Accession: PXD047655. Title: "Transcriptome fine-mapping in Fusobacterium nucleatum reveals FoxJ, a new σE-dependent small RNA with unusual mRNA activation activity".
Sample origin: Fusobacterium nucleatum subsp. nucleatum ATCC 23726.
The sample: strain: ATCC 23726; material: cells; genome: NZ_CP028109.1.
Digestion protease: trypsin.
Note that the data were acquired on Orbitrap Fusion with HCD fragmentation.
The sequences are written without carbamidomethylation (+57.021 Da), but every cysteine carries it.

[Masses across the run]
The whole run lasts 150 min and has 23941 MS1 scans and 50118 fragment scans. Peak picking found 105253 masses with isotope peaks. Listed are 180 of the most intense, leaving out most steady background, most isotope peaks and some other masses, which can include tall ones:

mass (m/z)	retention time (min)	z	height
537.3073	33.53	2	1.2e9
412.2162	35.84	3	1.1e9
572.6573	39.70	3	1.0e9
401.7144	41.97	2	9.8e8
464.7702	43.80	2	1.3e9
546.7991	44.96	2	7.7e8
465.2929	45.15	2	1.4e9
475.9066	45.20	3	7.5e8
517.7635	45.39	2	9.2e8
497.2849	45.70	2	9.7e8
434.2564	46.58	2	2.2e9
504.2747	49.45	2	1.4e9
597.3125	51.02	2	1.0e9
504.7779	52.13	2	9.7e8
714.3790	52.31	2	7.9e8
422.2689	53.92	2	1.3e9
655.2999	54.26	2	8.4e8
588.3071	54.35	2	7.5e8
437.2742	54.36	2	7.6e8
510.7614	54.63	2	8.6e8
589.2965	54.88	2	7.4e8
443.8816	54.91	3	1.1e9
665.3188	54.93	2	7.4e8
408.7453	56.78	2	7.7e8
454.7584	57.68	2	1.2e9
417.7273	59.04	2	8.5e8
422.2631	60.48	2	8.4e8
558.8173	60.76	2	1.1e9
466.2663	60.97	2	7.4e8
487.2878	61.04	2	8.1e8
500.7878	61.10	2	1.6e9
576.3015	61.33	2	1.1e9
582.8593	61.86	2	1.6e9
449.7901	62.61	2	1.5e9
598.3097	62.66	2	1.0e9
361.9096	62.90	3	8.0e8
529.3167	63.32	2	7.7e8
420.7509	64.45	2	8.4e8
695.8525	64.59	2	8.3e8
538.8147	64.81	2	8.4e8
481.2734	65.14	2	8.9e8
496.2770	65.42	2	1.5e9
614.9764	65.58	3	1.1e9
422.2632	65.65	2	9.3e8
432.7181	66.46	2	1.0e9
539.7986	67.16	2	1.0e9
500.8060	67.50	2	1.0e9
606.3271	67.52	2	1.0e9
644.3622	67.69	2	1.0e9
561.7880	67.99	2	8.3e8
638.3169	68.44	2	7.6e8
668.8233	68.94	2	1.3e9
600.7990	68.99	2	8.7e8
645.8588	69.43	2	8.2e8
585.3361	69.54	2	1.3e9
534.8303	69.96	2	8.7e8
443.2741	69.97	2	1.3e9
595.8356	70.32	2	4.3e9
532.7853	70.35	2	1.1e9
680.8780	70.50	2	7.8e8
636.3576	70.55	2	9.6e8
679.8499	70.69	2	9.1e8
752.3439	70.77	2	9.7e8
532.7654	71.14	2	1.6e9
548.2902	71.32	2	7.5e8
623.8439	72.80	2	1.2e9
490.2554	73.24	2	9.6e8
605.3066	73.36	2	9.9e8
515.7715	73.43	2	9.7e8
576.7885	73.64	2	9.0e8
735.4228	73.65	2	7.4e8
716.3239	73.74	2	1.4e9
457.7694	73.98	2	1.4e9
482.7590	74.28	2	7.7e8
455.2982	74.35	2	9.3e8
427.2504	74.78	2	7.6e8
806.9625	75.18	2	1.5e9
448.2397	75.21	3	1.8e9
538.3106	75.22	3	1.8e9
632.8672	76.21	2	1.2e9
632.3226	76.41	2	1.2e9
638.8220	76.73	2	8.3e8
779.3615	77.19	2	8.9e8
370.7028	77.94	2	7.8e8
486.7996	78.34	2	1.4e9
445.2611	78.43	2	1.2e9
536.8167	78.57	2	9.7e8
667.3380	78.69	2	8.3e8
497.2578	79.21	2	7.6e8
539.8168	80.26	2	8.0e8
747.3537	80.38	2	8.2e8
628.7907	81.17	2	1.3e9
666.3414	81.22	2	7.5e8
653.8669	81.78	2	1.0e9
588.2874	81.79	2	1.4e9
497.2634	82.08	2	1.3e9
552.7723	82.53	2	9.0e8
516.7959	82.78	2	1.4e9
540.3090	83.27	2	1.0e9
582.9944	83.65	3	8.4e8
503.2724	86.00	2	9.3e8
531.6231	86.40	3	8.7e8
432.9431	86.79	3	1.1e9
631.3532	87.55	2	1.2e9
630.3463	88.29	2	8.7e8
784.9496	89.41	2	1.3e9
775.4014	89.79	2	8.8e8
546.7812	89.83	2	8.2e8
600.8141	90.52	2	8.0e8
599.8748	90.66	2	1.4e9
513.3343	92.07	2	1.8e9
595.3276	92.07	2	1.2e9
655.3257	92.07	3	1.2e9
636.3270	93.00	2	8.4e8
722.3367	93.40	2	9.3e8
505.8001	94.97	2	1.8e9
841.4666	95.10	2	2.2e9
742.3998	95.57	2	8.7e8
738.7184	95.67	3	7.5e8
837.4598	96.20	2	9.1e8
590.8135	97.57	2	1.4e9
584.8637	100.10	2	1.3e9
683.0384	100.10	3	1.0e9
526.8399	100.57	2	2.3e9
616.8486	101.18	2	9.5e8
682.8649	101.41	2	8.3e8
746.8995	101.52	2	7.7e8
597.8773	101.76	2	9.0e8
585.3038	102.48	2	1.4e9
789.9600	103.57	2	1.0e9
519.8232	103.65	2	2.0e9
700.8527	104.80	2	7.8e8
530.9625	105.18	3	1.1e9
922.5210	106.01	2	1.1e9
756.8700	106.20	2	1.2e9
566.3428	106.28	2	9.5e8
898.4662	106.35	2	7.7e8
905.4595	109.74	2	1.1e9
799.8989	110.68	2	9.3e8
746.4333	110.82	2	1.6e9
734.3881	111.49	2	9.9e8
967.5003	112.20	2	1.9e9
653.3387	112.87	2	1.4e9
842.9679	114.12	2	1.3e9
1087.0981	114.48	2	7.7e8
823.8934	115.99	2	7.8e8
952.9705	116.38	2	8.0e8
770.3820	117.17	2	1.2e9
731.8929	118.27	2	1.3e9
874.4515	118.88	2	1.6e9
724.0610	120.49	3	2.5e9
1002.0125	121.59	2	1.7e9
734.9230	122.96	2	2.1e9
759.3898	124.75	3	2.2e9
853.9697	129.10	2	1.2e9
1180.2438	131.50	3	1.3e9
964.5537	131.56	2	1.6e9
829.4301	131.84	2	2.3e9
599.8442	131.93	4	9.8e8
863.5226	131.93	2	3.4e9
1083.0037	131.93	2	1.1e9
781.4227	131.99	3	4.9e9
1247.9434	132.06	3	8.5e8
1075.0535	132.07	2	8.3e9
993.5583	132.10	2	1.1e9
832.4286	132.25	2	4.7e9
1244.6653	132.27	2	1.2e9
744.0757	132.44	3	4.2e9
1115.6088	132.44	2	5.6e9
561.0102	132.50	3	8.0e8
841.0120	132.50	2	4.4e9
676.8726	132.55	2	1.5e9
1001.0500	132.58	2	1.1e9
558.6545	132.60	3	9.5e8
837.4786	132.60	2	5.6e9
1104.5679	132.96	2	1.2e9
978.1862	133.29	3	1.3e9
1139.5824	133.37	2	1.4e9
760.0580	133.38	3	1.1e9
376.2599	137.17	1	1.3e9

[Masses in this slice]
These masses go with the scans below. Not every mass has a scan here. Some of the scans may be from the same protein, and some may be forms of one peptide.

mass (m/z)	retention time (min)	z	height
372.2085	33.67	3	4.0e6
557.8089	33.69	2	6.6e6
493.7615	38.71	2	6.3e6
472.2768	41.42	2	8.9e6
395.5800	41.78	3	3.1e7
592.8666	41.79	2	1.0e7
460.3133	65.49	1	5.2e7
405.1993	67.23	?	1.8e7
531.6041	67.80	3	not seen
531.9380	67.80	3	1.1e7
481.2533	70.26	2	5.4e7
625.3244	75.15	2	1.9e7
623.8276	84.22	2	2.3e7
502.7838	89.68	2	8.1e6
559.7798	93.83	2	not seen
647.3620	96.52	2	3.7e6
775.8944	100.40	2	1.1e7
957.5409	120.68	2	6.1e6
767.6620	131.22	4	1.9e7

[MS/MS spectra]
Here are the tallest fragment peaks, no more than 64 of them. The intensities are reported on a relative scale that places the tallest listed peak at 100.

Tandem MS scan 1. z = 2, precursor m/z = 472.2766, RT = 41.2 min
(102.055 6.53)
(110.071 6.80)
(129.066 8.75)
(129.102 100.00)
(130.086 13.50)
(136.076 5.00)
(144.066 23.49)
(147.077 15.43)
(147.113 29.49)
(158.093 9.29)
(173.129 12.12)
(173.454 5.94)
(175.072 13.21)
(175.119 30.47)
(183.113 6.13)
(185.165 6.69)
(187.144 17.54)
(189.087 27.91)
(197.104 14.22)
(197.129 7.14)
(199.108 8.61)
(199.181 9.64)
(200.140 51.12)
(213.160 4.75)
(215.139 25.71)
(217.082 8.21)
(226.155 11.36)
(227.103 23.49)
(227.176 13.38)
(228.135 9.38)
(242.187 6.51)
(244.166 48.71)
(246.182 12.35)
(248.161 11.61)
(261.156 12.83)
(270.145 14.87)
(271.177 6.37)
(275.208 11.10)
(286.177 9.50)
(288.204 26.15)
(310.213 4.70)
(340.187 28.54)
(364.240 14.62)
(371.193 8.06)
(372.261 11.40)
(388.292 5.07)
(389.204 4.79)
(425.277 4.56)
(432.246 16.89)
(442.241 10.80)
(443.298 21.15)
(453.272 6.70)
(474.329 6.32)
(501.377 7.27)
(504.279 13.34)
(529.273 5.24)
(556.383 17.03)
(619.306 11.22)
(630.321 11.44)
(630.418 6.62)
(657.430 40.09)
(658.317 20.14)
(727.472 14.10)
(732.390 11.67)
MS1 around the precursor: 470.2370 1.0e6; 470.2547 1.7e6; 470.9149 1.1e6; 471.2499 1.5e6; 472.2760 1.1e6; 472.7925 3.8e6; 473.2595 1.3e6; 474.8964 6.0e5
Best hit: DTPEIIKK, highly likely
From: Metal-dependent carboxypeptidase (taq, D5RE17)
Ion assignments: 147.113 is y1 | 275.208 is y2 | 388.292 is y3 | 501.377 is y4 | 630.418 is y5 | 727.472 is y6 | 364.240 is y6 2+ | 217.082 is b2 | 129.102 is y1-H2O | 130.086 is y1-NH3 | 189.087 is a2 | 102.055 is Imm-E
Further peaks fit a co-eluting peptide: SSITIAKPK (2+, m/z 472.79): 175.072 is b2 | 244.166 is y2 | 372.261 is y3 | 389.204 is b4 | 443.298 is y4 | 556.383 is y5 | 657.430 is y6

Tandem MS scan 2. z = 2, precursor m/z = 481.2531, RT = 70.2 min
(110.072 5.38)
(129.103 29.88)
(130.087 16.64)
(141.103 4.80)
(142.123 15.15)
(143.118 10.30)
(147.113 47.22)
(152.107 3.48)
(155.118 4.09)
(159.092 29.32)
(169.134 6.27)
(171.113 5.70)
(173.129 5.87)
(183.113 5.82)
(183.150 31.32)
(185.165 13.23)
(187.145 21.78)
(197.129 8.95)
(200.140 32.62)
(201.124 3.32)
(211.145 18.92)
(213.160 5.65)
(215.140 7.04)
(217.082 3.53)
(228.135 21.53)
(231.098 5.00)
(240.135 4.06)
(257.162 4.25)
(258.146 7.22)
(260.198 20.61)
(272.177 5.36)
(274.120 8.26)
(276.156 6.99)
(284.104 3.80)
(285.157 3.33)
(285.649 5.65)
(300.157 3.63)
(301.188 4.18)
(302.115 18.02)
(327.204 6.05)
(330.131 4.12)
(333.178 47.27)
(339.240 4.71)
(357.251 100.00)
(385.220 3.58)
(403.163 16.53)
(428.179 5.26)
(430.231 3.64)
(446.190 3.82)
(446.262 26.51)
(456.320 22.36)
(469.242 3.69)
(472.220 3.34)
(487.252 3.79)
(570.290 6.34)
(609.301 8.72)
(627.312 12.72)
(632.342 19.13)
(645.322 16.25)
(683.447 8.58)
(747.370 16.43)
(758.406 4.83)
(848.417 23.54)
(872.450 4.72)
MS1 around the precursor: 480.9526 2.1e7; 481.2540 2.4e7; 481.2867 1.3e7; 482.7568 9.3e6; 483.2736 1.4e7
Best hit: ITDWLGEK, almost certain
From: Metal-dependent carboxypeptidase (taq, D5RE17)
Ion assignments: 147.113 is y1 | 276.156 is y2 | 333.178 is y3 | 446.262 is y4 | 632.342 is y5 | 747.370 is y6 | 848.417 is y7 | 215.140 is b2 | 129.103 is y1-H2O | 130.087 is y1-NH3 | 258.146 is y2-H2O | 197.129 is b2-H2O | 187.145 is a2 | 300.157 is internal LGE | 403.163 is internal TDW | 472.220 is internal DWLG | 159.092 is Imm-W
Further peaks fit a co-eluting peptide: KATEGTGINIVPLK (3+, m/z 480.95): 200.140 is b2 | 260.198 is y2 | 301.188 is b3 | 357.251 is y3 | 430.231 is b4 | 456.320 is y4 | 487.252 is b5 | 645.322 is b7 | 683.447 is y6 | 758.406 is b8 | 872.450 is b9

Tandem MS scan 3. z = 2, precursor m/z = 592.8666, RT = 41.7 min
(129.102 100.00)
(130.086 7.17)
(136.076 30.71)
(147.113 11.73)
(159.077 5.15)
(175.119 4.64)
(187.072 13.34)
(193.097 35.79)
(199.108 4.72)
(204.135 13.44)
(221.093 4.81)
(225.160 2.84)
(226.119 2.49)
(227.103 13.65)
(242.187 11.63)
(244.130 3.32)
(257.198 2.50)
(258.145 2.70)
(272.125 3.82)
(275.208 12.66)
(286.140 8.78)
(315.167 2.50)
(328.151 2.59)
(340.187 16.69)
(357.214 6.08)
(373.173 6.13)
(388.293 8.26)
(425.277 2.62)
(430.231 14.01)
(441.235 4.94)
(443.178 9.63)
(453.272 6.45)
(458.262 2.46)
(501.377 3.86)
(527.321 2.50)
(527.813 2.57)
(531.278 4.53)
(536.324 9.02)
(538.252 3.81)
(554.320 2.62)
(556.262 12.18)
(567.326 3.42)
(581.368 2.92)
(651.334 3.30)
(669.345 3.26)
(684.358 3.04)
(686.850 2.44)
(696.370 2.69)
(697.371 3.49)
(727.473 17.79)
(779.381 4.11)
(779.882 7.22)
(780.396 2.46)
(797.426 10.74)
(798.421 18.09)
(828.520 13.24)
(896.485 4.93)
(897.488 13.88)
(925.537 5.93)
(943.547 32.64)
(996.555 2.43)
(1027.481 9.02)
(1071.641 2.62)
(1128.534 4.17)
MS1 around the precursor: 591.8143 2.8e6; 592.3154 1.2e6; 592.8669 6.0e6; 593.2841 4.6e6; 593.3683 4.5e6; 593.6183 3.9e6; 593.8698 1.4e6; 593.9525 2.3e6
Compared with scan 1, this peptide measures about 241.18 Da heavier. Shared peaks include scan 1's y1, y2, y3, y4 and y6. Shifted by that mass: that scan's b2 to 458.262 (b4 here).
Best hit: LKDTPEIIKK, almost certain
From: Metal-dependent carboxypeptidase (taq, D5RE17)
Ion assignments: 147.113 is y1 | 275.208 is y2 | 388.293 is y3 | 501.377 is y4 | 727.473 is y6 | 828.520 is y7 | 943.547 is y8 | 1071.641 is y9 | 536.324 is y9 2+ | 242.187 is b2 | 357.214 is b3 | 458.262 is b4 | 684.358 is b6 | 129.102 is y1-H2O | 130.086 is y1-NH3 | 257.198 is y2-H2O | 925.537 is y8-H2O | 527.321 is y9-H2O 2+ | 527.813 is y9-NH3 2+ | 225.160 is b2-NH3 | 340.187 is b3-NH3 | 441.235 is b4-NH3 | 328.151 is internal TPE | 443.178 is internal DTPE | 453.272 is internal PEII | 581.368 is internal PEIIK
Further peaks fit a co-eluting peptide: DAVVTETYKR (2+, m/z 591.31): 175.119 is y1 | 187.072 is b2 | 286.140 is b3 | 567.326 is y4 | 696.370 is y5 | 896.485 is y7

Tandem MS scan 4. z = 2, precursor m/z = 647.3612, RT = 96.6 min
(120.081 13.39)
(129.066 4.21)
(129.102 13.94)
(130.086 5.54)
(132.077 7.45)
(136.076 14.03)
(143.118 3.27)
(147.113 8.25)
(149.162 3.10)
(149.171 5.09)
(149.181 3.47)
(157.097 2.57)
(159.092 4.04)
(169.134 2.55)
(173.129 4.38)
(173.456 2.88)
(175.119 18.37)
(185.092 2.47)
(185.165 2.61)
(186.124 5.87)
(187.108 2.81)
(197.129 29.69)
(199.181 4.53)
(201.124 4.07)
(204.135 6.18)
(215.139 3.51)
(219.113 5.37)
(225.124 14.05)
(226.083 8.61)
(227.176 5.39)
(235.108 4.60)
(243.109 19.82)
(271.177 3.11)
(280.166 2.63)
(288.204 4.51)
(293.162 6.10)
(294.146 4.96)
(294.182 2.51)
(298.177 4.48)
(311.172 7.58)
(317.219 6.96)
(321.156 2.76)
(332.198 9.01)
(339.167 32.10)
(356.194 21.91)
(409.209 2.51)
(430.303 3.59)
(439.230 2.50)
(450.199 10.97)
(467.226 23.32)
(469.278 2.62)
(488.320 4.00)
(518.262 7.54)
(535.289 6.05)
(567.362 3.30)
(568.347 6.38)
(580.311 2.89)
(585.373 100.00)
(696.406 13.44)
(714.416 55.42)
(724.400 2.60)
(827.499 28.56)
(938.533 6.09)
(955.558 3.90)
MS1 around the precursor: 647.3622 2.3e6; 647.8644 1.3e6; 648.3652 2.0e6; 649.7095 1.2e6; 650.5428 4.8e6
Best hit: (pyro)-QINQIEPSLIR, almost certain
From: Metal-dependent carboxypeptidase (taq, D5RE17)
Ion assignments: 175.119 is y1 | 288.204 is y2 | 488.320 is y4 | 585.373 is y5 | 714.416 is y6 | 827.499 is y7 | 955.558 is y8 | 225.124 is b2 | 339.167 is b3 | 467.226 is b4 | 580.311 is b5 | 271.177 is y2-NH3 | 567.362 is y5-H2O | 568.347 is y5-NH3 | 696.406 is y6-H2O | 938.533 is y8-NH3 | 469.278 is y8-H2O 2+ | 321.156 is b3-H2O | 450.199 is b4-NH3 | 197.129 is a2 | 311.172 is a3 | 439.230 is a4 | 157.097 is internal PS-CO | 173.129 is internal SL-CO | 185.092 is internal PS | 199.181 is internal LI-CO | 201.124 is internal SL | 227.176 is internal LI | 243.109 is internal NQ | 280.166 is internal PSL-H2O | 298.177 is internal PSL | 356.194 is internal INQ

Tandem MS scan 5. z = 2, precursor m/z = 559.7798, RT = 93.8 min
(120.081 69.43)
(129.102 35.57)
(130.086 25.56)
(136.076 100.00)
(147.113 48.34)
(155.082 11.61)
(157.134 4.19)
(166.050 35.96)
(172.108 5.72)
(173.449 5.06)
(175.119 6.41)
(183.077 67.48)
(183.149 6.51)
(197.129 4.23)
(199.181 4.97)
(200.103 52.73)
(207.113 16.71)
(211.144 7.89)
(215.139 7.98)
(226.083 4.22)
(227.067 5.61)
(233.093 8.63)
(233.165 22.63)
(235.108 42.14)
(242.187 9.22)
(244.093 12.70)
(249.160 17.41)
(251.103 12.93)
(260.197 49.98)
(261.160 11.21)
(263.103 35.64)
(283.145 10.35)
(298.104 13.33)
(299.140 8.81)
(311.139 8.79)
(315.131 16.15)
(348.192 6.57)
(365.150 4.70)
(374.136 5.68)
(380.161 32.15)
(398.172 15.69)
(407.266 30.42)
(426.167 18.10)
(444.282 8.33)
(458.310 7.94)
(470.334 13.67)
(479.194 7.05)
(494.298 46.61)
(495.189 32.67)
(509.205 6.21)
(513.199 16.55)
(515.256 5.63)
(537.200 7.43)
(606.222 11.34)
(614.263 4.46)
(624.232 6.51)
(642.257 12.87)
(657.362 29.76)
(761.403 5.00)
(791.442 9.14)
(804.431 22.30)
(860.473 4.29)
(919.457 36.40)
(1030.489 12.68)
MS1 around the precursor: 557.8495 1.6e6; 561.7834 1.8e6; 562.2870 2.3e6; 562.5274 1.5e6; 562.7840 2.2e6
Best hit: AQDFYSFLK, almost certain
From: Metal-dependent carboxypeptidase (taq, D5RE17)
Ion assignments: 147.113 is y1 | 260.197 is y2 | 407.266 is y3 | 494.298 is y4 | 657.362 is y5 | 804.431 is y6 | 919.457 is y7 | 200.103 is b2 | 315.131 is b3 | 129.102 is y1-H2O | 130.086 is y1-NH3 | 242.187 is y2-H2O | 1030.489 is y8-NH3 | 515.256 is y8-H2O 2+ | 183.077 is b2-NH3 | 298.104 is b3-NH3 | 172.108 is a2 | 207.113 is internal SF-CO | 233.093 is internal YS-H2O | 233.165 is internal FL-CO | 235.108 is internal SF | 244.093 is internal QD | 251.103 is internal YS | 261.160 is internal FL | 263.103 is internal DF | 283.145 is internal FY-CO | 311.139 is internal FY | 348.192 is internal SFL | 380.161 is internal FYS-H2O | 398.172 is internal FYS | 426.167 is internal DFY | 513.199 is internal DFYS | 120.081 is Imm-F | 136.076 is Imm-Y

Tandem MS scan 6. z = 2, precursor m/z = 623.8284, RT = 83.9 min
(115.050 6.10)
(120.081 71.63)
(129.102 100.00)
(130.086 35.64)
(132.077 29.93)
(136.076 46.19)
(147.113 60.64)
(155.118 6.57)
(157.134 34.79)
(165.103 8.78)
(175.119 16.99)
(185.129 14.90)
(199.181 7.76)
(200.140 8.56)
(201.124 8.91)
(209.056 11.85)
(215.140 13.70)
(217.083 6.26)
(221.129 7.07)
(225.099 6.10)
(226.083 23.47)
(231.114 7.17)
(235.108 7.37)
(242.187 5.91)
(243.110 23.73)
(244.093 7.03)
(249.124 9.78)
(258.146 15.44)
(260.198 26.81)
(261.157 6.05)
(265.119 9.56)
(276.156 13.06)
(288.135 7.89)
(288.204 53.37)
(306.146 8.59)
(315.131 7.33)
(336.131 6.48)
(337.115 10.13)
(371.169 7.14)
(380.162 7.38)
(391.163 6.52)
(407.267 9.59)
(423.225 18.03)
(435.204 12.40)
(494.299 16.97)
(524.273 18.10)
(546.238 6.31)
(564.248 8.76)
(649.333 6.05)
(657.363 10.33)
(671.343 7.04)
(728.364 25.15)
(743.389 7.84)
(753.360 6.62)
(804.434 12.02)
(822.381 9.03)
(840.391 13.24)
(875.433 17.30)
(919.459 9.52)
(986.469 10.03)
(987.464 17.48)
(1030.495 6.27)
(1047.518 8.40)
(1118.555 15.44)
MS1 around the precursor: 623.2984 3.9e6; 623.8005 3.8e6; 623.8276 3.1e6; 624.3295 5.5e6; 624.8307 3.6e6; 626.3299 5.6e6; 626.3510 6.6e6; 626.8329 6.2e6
Relative to scan 5, the neutral mass is about 128.10 Da heavier. Recurring here: that scan's y1, y2, y3, y4, y5, y6 and y7.
Best hit: KAQDFYSFLK, almost certain
From: Metal-dependent carboxypeptidase (taq, D5RE17)
Ion assignments: 147.113 is y1 | 260.198 is y2 | 407.267 is y3 | 494.299 is y4 | 657.363 is y5 | 804.434 is y6 | 919.459 is y7 | 1047.518 is y8 | 1118.555 is y9 | 200.140 is b2 | 753.360 is b6 | 840.391 is b7 | 987.464 is b8 | 129.102 is y1-H2O | 130.086 is y1-NH3 | 242.187 is y2-H2O | 1030.495 is y8-NH3 | 822.381 is b7-H2O | 315.131 is internal AQD | 391.163 is internal QDF | 120.081 is Imm-F | 136.076 is Imm-Y
Further peaks fit a co-eluting peptide: NQQFGFTFEK (2+, m/z 623.30): 243.110 is b2 | 276.156 is y2 | 371.169 is b3 | 423.225 is y3 | 524.273 is y4 | 671.343 is y5 | 728.364 is y6 | 875.433 is y7

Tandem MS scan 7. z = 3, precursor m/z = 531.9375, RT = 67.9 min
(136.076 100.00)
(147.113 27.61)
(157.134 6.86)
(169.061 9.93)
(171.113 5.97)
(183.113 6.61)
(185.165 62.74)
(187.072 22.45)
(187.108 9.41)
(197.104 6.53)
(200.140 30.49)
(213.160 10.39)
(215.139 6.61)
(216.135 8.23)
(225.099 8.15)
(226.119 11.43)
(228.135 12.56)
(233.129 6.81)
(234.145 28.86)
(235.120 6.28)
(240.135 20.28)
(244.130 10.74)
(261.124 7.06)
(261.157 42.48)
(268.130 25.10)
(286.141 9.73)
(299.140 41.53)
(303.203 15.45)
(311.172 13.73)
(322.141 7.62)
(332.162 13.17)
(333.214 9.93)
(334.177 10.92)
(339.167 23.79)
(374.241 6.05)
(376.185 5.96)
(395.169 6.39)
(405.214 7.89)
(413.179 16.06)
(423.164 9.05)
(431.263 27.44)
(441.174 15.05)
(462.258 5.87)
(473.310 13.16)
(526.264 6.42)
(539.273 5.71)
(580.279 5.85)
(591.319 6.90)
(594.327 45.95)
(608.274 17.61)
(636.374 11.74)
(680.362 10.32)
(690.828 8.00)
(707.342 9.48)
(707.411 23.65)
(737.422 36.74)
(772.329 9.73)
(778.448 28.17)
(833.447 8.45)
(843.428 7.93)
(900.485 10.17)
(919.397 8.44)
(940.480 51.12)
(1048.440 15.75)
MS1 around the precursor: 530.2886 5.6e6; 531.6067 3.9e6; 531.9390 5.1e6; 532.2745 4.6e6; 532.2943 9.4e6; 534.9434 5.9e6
Best hit: VIDTSHPYAFEVSK with an M+1 precursor, about even; else IVDTSHPYAFEVSK with an M+1 precursor, about even
Another sequence also explains some of the peaks.
From: Precorrin-6A reductase (cobK, D5R9Z2), if the peptide is right
Ion assignments for the leading candidate: 147.113 is y1 | 234.145 is y2 | 333.214 is y3 | 462.258 is y4 | 680.362 is y6 | 843.428 is y7 | 940.480 is y8 | 539.273 is y9 2+ | 690.828 is y12 2+ | 213.160 is b2 | 216.135 is y2-H2O | 591.319 is y5-H2O | 185.165 is a2 | 332.162 is internal PYA | 376.185 is internal FEV | 441.174 is internal DTSH | 608.274 is internal PYAFE | 707.342 is internal PYAFEV | 136.076 is Imm-Y

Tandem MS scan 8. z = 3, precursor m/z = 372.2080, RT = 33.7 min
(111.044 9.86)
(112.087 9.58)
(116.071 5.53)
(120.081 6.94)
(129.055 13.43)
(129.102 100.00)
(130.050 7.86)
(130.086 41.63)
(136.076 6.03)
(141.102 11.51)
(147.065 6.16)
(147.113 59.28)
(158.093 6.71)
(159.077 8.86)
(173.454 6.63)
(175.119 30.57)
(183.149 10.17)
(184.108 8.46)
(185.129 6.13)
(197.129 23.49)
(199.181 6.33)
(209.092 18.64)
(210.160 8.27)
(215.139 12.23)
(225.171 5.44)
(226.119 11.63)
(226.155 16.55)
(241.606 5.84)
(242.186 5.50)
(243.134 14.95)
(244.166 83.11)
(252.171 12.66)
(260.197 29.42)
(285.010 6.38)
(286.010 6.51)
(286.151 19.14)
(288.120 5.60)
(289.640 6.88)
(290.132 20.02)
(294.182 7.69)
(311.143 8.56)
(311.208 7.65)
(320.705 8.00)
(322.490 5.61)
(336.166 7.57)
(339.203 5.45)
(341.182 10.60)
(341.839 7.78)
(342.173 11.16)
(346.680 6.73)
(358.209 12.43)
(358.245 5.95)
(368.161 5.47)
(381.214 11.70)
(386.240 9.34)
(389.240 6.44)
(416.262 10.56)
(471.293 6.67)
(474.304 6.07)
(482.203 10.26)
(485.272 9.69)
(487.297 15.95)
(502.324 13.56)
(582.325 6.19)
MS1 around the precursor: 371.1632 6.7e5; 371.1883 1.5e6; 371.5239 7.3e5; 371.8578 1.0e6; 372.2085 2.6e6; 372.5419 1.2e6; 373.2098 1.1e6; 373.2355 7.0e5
Best hit: KVTGEELNPK, almost certain
From: Metal-dependent carboxypeptidase (taq, D5RE17)
Ion assignments: 147.113 is y1 | 244.166 is y2 | 358.209 is y3 | 471.293 is y4 | 386.240 is b4 | 129.102 is y1-H2O | 130.086 is y1-NH3 | 226.155 is y2-H2O | 341.182 is y3-NH3 | 582.325 is y5-H2O | 210.160 is b2-H2O | 311.208 is b3-H2O | 358.245 is a4 | 288.120 is internal TGE

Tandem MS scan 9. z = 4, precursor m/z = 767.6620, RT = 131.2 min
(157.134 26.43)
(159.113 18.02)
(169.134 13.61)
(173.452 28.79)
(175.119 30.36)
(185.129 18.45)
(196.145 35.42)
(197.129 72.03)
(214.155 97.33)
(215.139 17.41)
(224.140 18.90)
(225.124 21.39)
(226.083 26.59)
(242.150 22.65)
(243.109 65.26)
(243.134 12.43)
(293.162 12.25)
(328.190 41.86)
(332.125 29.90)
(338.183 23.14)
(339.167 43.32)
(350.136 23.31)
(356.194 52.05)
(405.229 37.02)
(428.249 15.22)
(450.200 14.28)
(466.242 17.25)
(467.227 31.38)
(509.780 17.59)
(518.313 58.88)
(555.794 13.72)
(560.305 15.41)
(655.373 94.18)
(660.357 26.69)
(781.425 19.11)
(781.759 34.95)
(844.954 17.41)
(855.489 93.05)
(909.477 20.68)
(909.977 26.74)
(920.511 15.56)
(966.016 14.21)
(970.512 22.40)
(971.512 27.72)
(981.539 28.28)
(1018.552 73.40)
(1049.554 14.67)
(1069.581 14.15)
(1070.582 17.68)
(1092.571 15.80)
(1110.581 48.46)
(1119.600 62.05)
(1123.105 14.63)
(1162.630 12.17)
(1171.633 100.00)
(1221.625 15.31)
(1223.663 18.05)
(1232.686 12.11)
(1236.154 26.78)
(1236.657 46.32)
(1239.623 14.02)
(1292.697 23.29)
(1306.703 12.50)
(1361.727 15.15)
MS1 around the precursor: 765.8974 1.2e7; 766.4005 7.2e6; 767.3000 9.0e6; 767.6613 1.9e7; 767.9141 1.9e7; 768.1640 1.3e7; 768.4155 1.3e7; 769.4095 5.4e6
Best hit: QINQIEPSLIRVEADELTYSLHIMVR, almost certain
From: Metal-dependent carboxypeptidase (taq, D5RE17)
Ion assignments: 175.119 is y1 | 405.229 is y3 | 518.313 is y4 | 655.373 is y5 | 328.190 is y5 2+ | 855.489 is y7 | 428.249 is y7 2+ | 1018.552 is y8 | 509.780 is y8 2+ | 1119.600 is y9 | 560.305 is y9 2+ | 1232.686 is y10 | 1361.727 is y11 | 1123.105 is y19 2+ | 1171.633 is y20 2+ | 781.425 is y20 3+ | 1236.154 is y21 2+ | 1292.697 is y22 2+ | 242.150 is b2 | 356.194 is b3 | 1070.582 is y18-H2O 2+ | 1162.630 is y20-H2O 2+ | 224.140 is b2-H2O | 225.124 is b2-NH3 | 338.183 is b3-H2O | 339.167 is b3-NH3 | 466.242 is b4-H2O | 467.227 is b4-NH3 | 844.954 is b15-H2O 2+ | 909.477 is b16-H2O 2+ | 966.016 is b17-H2O 2+ | 214.155 is a2 | 197.129 is internal LT-H2O | 215.139 is internal LT | 243.109 is internal NQ | 243.134 is internal IE | 781.759 is y20 3+ 13C | 909.977 is b16-H2O 2+ 13C | 1236.657 is y21 2+ 13C

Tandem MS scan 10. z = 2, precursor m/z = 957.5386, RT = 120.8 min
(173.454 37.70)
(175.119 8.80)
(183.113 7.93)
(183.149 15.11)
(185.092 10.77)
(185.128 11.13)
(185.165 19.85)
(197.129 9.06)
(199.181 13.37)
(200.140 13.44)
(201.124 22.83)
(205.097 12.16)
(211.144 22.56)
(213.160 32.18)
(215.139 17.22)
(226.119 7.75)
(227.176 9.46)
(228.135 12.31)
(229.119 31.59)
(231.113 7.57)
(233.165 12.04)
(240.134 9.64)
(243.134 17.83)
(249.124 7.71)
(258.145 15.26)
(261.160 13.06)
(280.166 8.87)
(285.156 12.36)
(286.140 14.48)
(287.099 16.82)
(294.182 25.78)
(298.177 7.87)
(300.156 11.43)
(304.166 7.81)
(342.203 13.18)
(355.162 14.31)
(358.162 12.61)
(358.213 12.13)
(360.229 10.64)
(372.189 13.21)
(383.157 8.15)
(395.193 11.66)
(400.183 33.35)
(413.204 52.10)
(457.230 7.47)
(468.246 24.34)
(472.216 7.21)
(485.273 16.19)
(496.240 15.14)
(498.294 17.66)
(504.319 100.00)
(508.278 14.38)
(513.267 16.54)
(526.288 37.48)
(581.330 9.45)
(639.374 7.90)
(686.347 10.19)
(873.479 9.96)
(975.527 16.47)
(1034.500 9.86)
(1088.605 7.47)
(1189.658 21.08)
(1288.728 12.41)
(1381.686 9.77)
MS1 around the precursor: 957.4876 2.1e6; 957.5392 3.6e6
Best hit: LDGNILVTLGSNNVPLFK, almost certain
From: Precorrin-6A reductase (cobK, D5R9Z2)
Ion assignments: 294.182 is y2 | 504.319 is y4 | 975.527 is y9 | 1088.605 is y10 | 1189.658 is y11 | 1288.728 is y12 | 229.119 is b2 | 286.140 is b3 | 400.183 is b4 | 513.267 is b5 | 383.157 is b4-NH3 | 496.240 is b5-NH3 | 201.124 is a2 | 258.145 is a3 | 372.189 is a4 | 485.273 is a5 | 285.156 is internal GNI | 287.099 is internal DGN | 358.213 is internal PLF

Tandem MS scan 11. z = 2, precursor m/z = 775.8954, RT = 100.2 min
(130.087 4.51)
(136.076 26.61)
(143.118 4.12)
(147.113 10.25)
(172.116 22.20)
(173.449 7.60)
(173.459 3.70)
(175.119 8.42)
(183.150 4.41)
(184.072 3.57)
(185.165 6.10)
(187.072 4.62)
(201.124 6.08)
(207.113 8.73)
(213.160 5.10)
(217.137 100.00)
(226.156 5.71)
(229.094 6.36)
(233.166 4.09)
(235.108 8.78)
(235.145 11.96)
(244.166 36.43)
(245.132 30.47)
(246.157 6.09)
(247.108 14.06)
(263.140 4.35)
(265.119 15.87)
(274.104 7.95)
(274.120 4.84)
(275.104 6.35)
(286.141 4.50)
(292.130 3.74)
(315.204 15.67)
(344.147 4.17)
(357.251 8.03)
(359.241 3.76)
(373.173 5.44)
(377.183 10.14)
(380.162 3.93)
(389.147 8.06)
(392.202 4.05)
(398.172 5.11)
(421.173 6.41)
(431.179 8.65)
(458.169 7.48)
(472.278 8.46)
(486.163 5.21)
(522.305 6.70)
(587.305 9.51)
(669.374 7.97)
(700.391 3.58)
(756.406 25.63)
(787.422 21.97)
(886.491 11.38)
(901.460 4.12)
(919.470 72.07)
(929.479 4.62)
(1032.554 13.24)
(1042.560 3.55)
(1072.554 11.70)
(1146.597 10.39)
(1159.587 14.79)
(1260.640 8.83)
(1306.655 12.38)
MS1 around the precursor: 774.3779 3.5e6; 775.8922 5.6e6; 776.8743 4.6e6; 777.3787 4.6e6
Best hit: MIFSGEVSIDDLPK, almost certain
From: Metal-dependent carboxypeptidase (taq, D5RE17)
Ion assignments: 147.113 is y1 | 244.166 is y2 | 357.251 is y3 | 472.278 is y4 | 587.305 is y5 | 700.391 is y6 | 787.422 is y7 | 886.491 is y8 | 1072.554 is y10 | 1159.587 is y11 | 1306.655 is y12 | 245.132 is b2 | 392.202 is b3 | 130.087 is y1-NH3 | 226.156 is y2-H2O | 217.137 is a2 | 274.104 is internal SGE | 274.120 is internal FSG-H2O | 286.141 is internal GEV | 292.130 is internal FSG | 344.147 is internal IDD | 373.173 is internal SGEV | 421.173 is internal FSGE | 431.179 is internal SIDD
Further peaks fit a co-eluting peptide: EYNNIYSFYLAR (2+, m/z 776.88): 175.119 is y1 | 246.157 is y2 | 359.241 is y3 | 522.305 is y4 | 669.374 is y5 | 756.406 is y6 | 919.470 is y7 | 1032.554 is y8 | 1146.597 is y9 | 1260.640 is y10

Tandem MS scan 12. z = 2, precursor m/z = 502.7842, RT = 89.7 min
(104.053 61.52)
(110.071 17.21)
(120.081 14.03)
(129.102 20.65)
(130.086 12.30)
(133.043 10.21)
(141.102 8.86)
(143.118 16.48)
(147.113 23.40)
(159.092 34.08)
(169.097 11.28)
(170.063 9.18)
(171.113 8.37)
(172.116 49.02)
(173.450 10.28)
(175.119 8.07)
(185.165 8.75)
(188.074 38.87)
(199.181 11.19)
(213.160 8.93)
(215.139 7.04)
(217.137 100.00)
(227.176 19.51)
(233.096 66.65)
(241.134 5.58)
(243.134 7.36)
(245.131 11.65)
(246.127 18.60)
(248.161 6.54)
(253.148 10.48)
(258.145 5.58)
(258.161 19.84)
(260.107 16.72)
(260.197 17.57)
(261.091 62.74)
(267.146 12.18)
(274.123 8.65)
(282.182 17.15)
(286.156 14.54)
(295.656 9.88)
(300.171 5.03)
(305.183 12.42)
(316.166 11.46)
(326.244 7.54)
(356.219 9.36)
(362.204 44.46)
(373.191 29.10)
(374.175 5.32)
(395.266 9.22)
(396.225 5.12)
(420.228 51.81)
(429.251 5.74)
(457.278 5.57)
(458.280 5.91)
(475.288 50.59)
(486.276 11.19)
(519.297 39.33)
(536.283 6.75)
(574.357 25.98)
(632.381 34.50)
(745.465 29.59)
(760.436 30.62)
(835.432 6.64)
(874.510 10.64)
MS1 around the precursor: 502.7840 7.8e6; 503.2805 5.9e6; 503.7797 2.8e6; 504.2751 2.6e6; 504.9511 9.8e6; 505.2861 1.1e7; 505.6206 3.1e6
Best hit: MIWVIGGTK, almost certain
From: Precorrin-6A reductase (cobK, D5R9Z2)
Ion assignments: 147.113 is y1 | 248.161 is y2 | 305.183 is y3 | 362.204 is y4 | 475.288 is y5 | 574.357 is y6 | 760.436 is y7 | 245.131 is b2 | 129.102 is y1-H2O | 130.086 is y1-NH3 | 457.278 is y5-H2O | 217.137 is a2 | 104.053 is Imm-M | 159.092 is Imm-W
Further peaks fit a co-eluting peptide: MEILVCIK (2+, m/z 503.28): 260.197 is y2 | 261.091 is b2 | 374.175 is b3 | 420.228 is y3 | 519.297 is y4 | 632.381 is y5 | 745.465 is y6 | 874.510 is y7

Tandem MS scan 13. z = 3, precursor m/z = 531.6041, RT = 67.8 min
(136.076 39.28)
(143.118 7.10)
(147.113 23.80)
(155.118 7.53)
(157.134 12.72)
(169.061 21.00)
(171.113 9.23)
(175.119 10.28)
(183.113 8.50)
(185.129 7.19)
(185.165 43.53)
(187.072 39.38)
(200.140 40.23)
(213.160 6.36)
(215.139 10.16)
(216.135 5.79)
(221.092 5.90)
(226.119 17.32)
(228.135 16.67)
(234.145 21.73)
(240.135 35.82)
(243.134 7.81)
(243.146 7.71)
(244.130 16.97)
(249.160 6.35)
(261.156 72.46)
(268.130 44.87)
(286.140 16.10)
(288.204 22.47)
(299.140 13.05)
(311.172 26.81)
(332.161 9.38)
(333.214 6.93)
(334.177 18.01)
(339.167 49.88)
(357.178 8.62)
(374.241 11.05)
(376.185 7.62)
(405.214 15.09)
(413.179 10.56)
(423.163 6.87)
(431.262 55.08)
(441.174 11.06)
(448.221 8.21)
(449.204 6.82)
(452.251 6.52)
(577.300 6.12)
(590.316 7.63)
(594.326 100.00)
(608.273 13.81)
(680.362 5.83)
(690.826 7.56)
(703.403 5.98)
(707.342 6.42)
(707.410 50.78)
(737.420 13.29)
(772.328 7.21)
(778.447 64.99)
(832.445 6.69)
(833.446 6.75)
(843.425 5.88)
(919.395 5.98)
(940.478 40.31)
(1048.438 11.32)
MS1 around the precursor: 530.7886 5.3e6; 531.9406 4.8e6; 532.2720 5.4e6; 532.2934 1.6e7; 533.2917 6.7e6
Best hit: VIDTSHPYAFEVSK, about even; else IVDTSHPYAFEVSK, about even
Another sequence also explains some of the peaks.
From: Precorrin-6A reductase (cobK, D5R9Z2), if the peptide is right
Ion assignments for the leading candidate: 147.113 is y1 | 234.145 is y2 | 333.214 is y3 | 680.362 is y6 | 843.425 is y7 | 940.478 is y8 | 690.826 is y12 2+ | 213.160 is b2 | 216.135 is y2-H2O | 448.221 is b8-H2O 2+ | 185.165 is a2 | 136.076 is Imm-Y
Further peaks fit a co-eluting peptide: EGVALYGINK (2+, m/z 532.29): 187.072 is b2 | 261.156 is y2 | 286.140 is b3 | 357.178 is b4 | 374.241 is y3 | 431.262 is y4 | 594.326 is y5 | 707.410 is y6 | 778.447 is y7

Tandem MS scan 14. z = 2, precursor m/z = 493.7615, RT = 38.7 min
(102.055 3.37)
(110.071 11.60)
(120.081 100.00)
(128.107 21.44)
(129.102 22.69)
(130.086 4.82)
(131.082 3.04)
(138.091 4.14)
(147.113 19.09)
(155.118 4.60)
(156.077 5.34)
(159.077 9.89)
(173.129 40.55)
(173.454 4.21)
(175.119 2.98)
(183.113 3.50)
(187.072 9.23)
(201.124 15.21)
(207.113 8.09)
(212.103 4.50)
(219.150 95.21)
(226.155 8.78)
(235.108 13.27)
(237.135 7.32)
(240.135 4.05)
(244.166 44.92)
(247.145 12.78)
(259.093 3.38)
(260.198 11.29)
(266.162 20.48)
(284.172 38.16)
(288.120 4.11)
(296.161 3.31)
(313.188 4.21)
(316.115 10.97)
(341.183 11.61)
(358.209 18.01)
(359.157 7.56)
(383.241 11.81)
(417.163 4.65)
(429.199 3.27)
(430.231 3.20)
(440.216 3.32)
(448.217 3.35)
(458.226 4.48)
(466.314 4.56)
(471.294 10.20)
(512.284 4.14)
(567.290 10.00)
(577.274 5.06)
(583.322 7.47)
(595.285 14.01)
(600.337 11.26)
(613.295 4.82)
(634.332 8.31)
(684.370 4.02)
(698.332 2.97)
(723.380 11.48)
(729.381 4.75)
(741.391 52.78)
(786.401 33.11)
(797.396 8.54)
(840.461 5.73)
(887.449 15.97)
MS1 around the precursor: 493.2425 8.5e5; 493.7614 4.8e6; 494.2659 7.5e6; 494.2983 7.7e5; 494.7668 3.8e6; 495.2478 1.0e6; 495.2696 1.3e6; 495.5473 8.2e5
Against scan 8, this peptide measures about 128.09 Da lighter. Recurring here: that scan's y1, y2, y3 and y4.
Best hit: VTGEELNPK, almost certain
From: Metal-dependent carboxypeptidase (taq, D5RE17)
Ion assignments: 147.113 is y1 | 244.166 is y2 | 358.209 is y3 | 471.294 is y4 | 600.337 is y5 | 729.381 is y6 | 786.401 is y7 | 887.449 is y8 | 201.124 is b2 | 129.102 is y1-H2O | 130.086 is y1-NH3 | 226.155 is y2-H2O | 341.183 is y3-NH3 | 183.113 is b2-H2O | 240.135 is b3-H2O | 173.129 is a2 | 288.120 is internal TGE | 316.115 is internal GEE | 417.163 is internal TGEE | 429.199 is internal GEEL | 102.055 is Imm-E
Further peaks fit a co-eluting peptide: FVGTAEVHK (2+, m/z 494.27): 247.145 is b2 | 284.172 is y2 | 383.241 is y3 | 512.284 is y4 | 583.322 is y5 | 684.370 is y6 | 741.391 is y7 | 840.461 is y8

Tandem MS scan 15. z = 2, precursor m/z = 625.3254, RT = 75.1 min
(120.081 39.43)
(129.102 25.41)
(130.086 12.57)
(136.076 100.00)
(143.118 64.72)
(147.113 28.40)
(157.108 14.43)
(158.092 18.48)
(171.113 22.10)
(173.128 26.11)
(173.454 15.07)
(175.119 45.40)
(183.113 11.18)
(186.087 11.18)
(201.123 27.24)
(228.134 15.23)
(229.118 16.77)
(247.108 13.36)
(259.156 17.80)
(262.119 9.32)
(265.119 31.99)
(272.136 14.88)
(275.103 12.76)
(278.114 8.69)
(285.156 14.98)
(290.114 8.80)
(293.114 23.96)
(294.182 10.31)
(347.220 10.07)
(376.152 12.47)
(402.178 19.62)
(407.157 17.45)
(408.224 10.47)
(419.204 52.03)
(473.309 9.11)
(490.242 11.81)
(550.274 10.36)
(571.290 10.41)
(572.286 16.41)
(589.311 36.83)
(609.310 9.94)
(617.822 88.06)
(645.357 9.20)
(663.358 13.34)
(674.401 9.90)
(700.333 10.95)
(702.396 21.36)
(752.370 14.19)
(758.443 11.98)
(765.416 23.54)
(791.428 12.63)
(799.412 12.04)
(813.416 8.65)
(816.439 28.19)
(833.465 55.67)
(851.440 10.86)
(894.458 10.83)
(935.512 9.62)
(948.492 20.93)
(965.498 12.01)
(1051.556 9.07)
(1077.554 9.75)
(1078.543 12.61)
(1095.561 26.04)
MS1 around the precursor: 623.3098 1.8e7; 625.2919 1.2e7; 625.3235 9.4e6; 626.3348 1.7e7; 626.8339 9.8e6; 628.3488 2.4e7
Best hit: GLNAEYENLVK, almost certain
From: Adhesion protein FadA (fadA, D5REK7)
Ion assignments: 147.113 is y1 | 473.309 is y4 | 765.416 is y6 | 894.458 is y7 | 965.498 is y8 | 171.113 is b2 | 285.156 is b3 | 129.102 is y1-H2O | 130.086 is y1-NH3 | 143.118 is a2 | 407.157 is internal YEN | 136.076 is Imm-Y

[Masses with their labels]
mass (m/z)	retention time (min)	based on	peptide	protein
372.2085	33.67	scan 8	KVTGEELNPK	taq
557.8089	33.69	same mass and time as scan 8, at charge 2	KVTGEELNPK	taq
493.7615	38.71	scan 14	VTGEELNPK	taq
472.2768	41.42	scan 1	DTPEIIKK	taq
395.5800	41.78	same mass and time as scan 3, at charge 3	LKDTPEIIKK	taq
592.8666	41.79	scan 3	LKDTPEIIKK	taq
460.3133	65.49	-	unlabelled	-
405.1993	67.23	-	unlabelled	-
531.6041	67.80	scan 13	VIDTSHPYAFEVSK (only a guess)	cobK, if the peptide is right
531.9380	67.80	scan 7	VIDTSHPYAFEVSK with an M+1 precursor (uncertain)	cobK, if the peptide is right
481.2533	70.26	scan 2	ITDWLGEK	taq
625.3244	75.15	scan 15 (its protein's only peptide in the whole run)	GLNAEYENLVK	fadA (rests on one peptide)
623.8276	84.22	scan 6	KAQDFYSFLK	taq
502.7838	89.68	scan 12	MIWVIGGTK	cobK
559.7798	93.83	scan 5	AQDFYSFLK	taq
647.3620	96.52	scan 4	(pyro)-QINQIEPSLIR	taq
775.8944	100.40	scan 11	MIFSGEVSIDDLPK	taq
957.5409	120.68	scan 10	LDGNILVTLGSNNVPLFK	cobK
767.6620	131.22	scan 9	QINQIEPSLIRVEADELTYSLHIMVR	taq

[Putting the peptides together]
- Scans 1, 2, 3, 4, 5, 6, 8, 9, 11 and 14: 10 peptides of Metal-dependent carboxypeptidase (taq, D5RE17). These scans cover residues 315-324, 334-359, 365-378, 448-455 and 462-480 of its 496 residues.
- Scans 10 and 12: 2 peptides of Precorrin-6A reductase (cobK, D5R9Z2). These scans cover residues 19-27 and 142-159 of its 266 residues. Scans 7 and 13 may belong here too.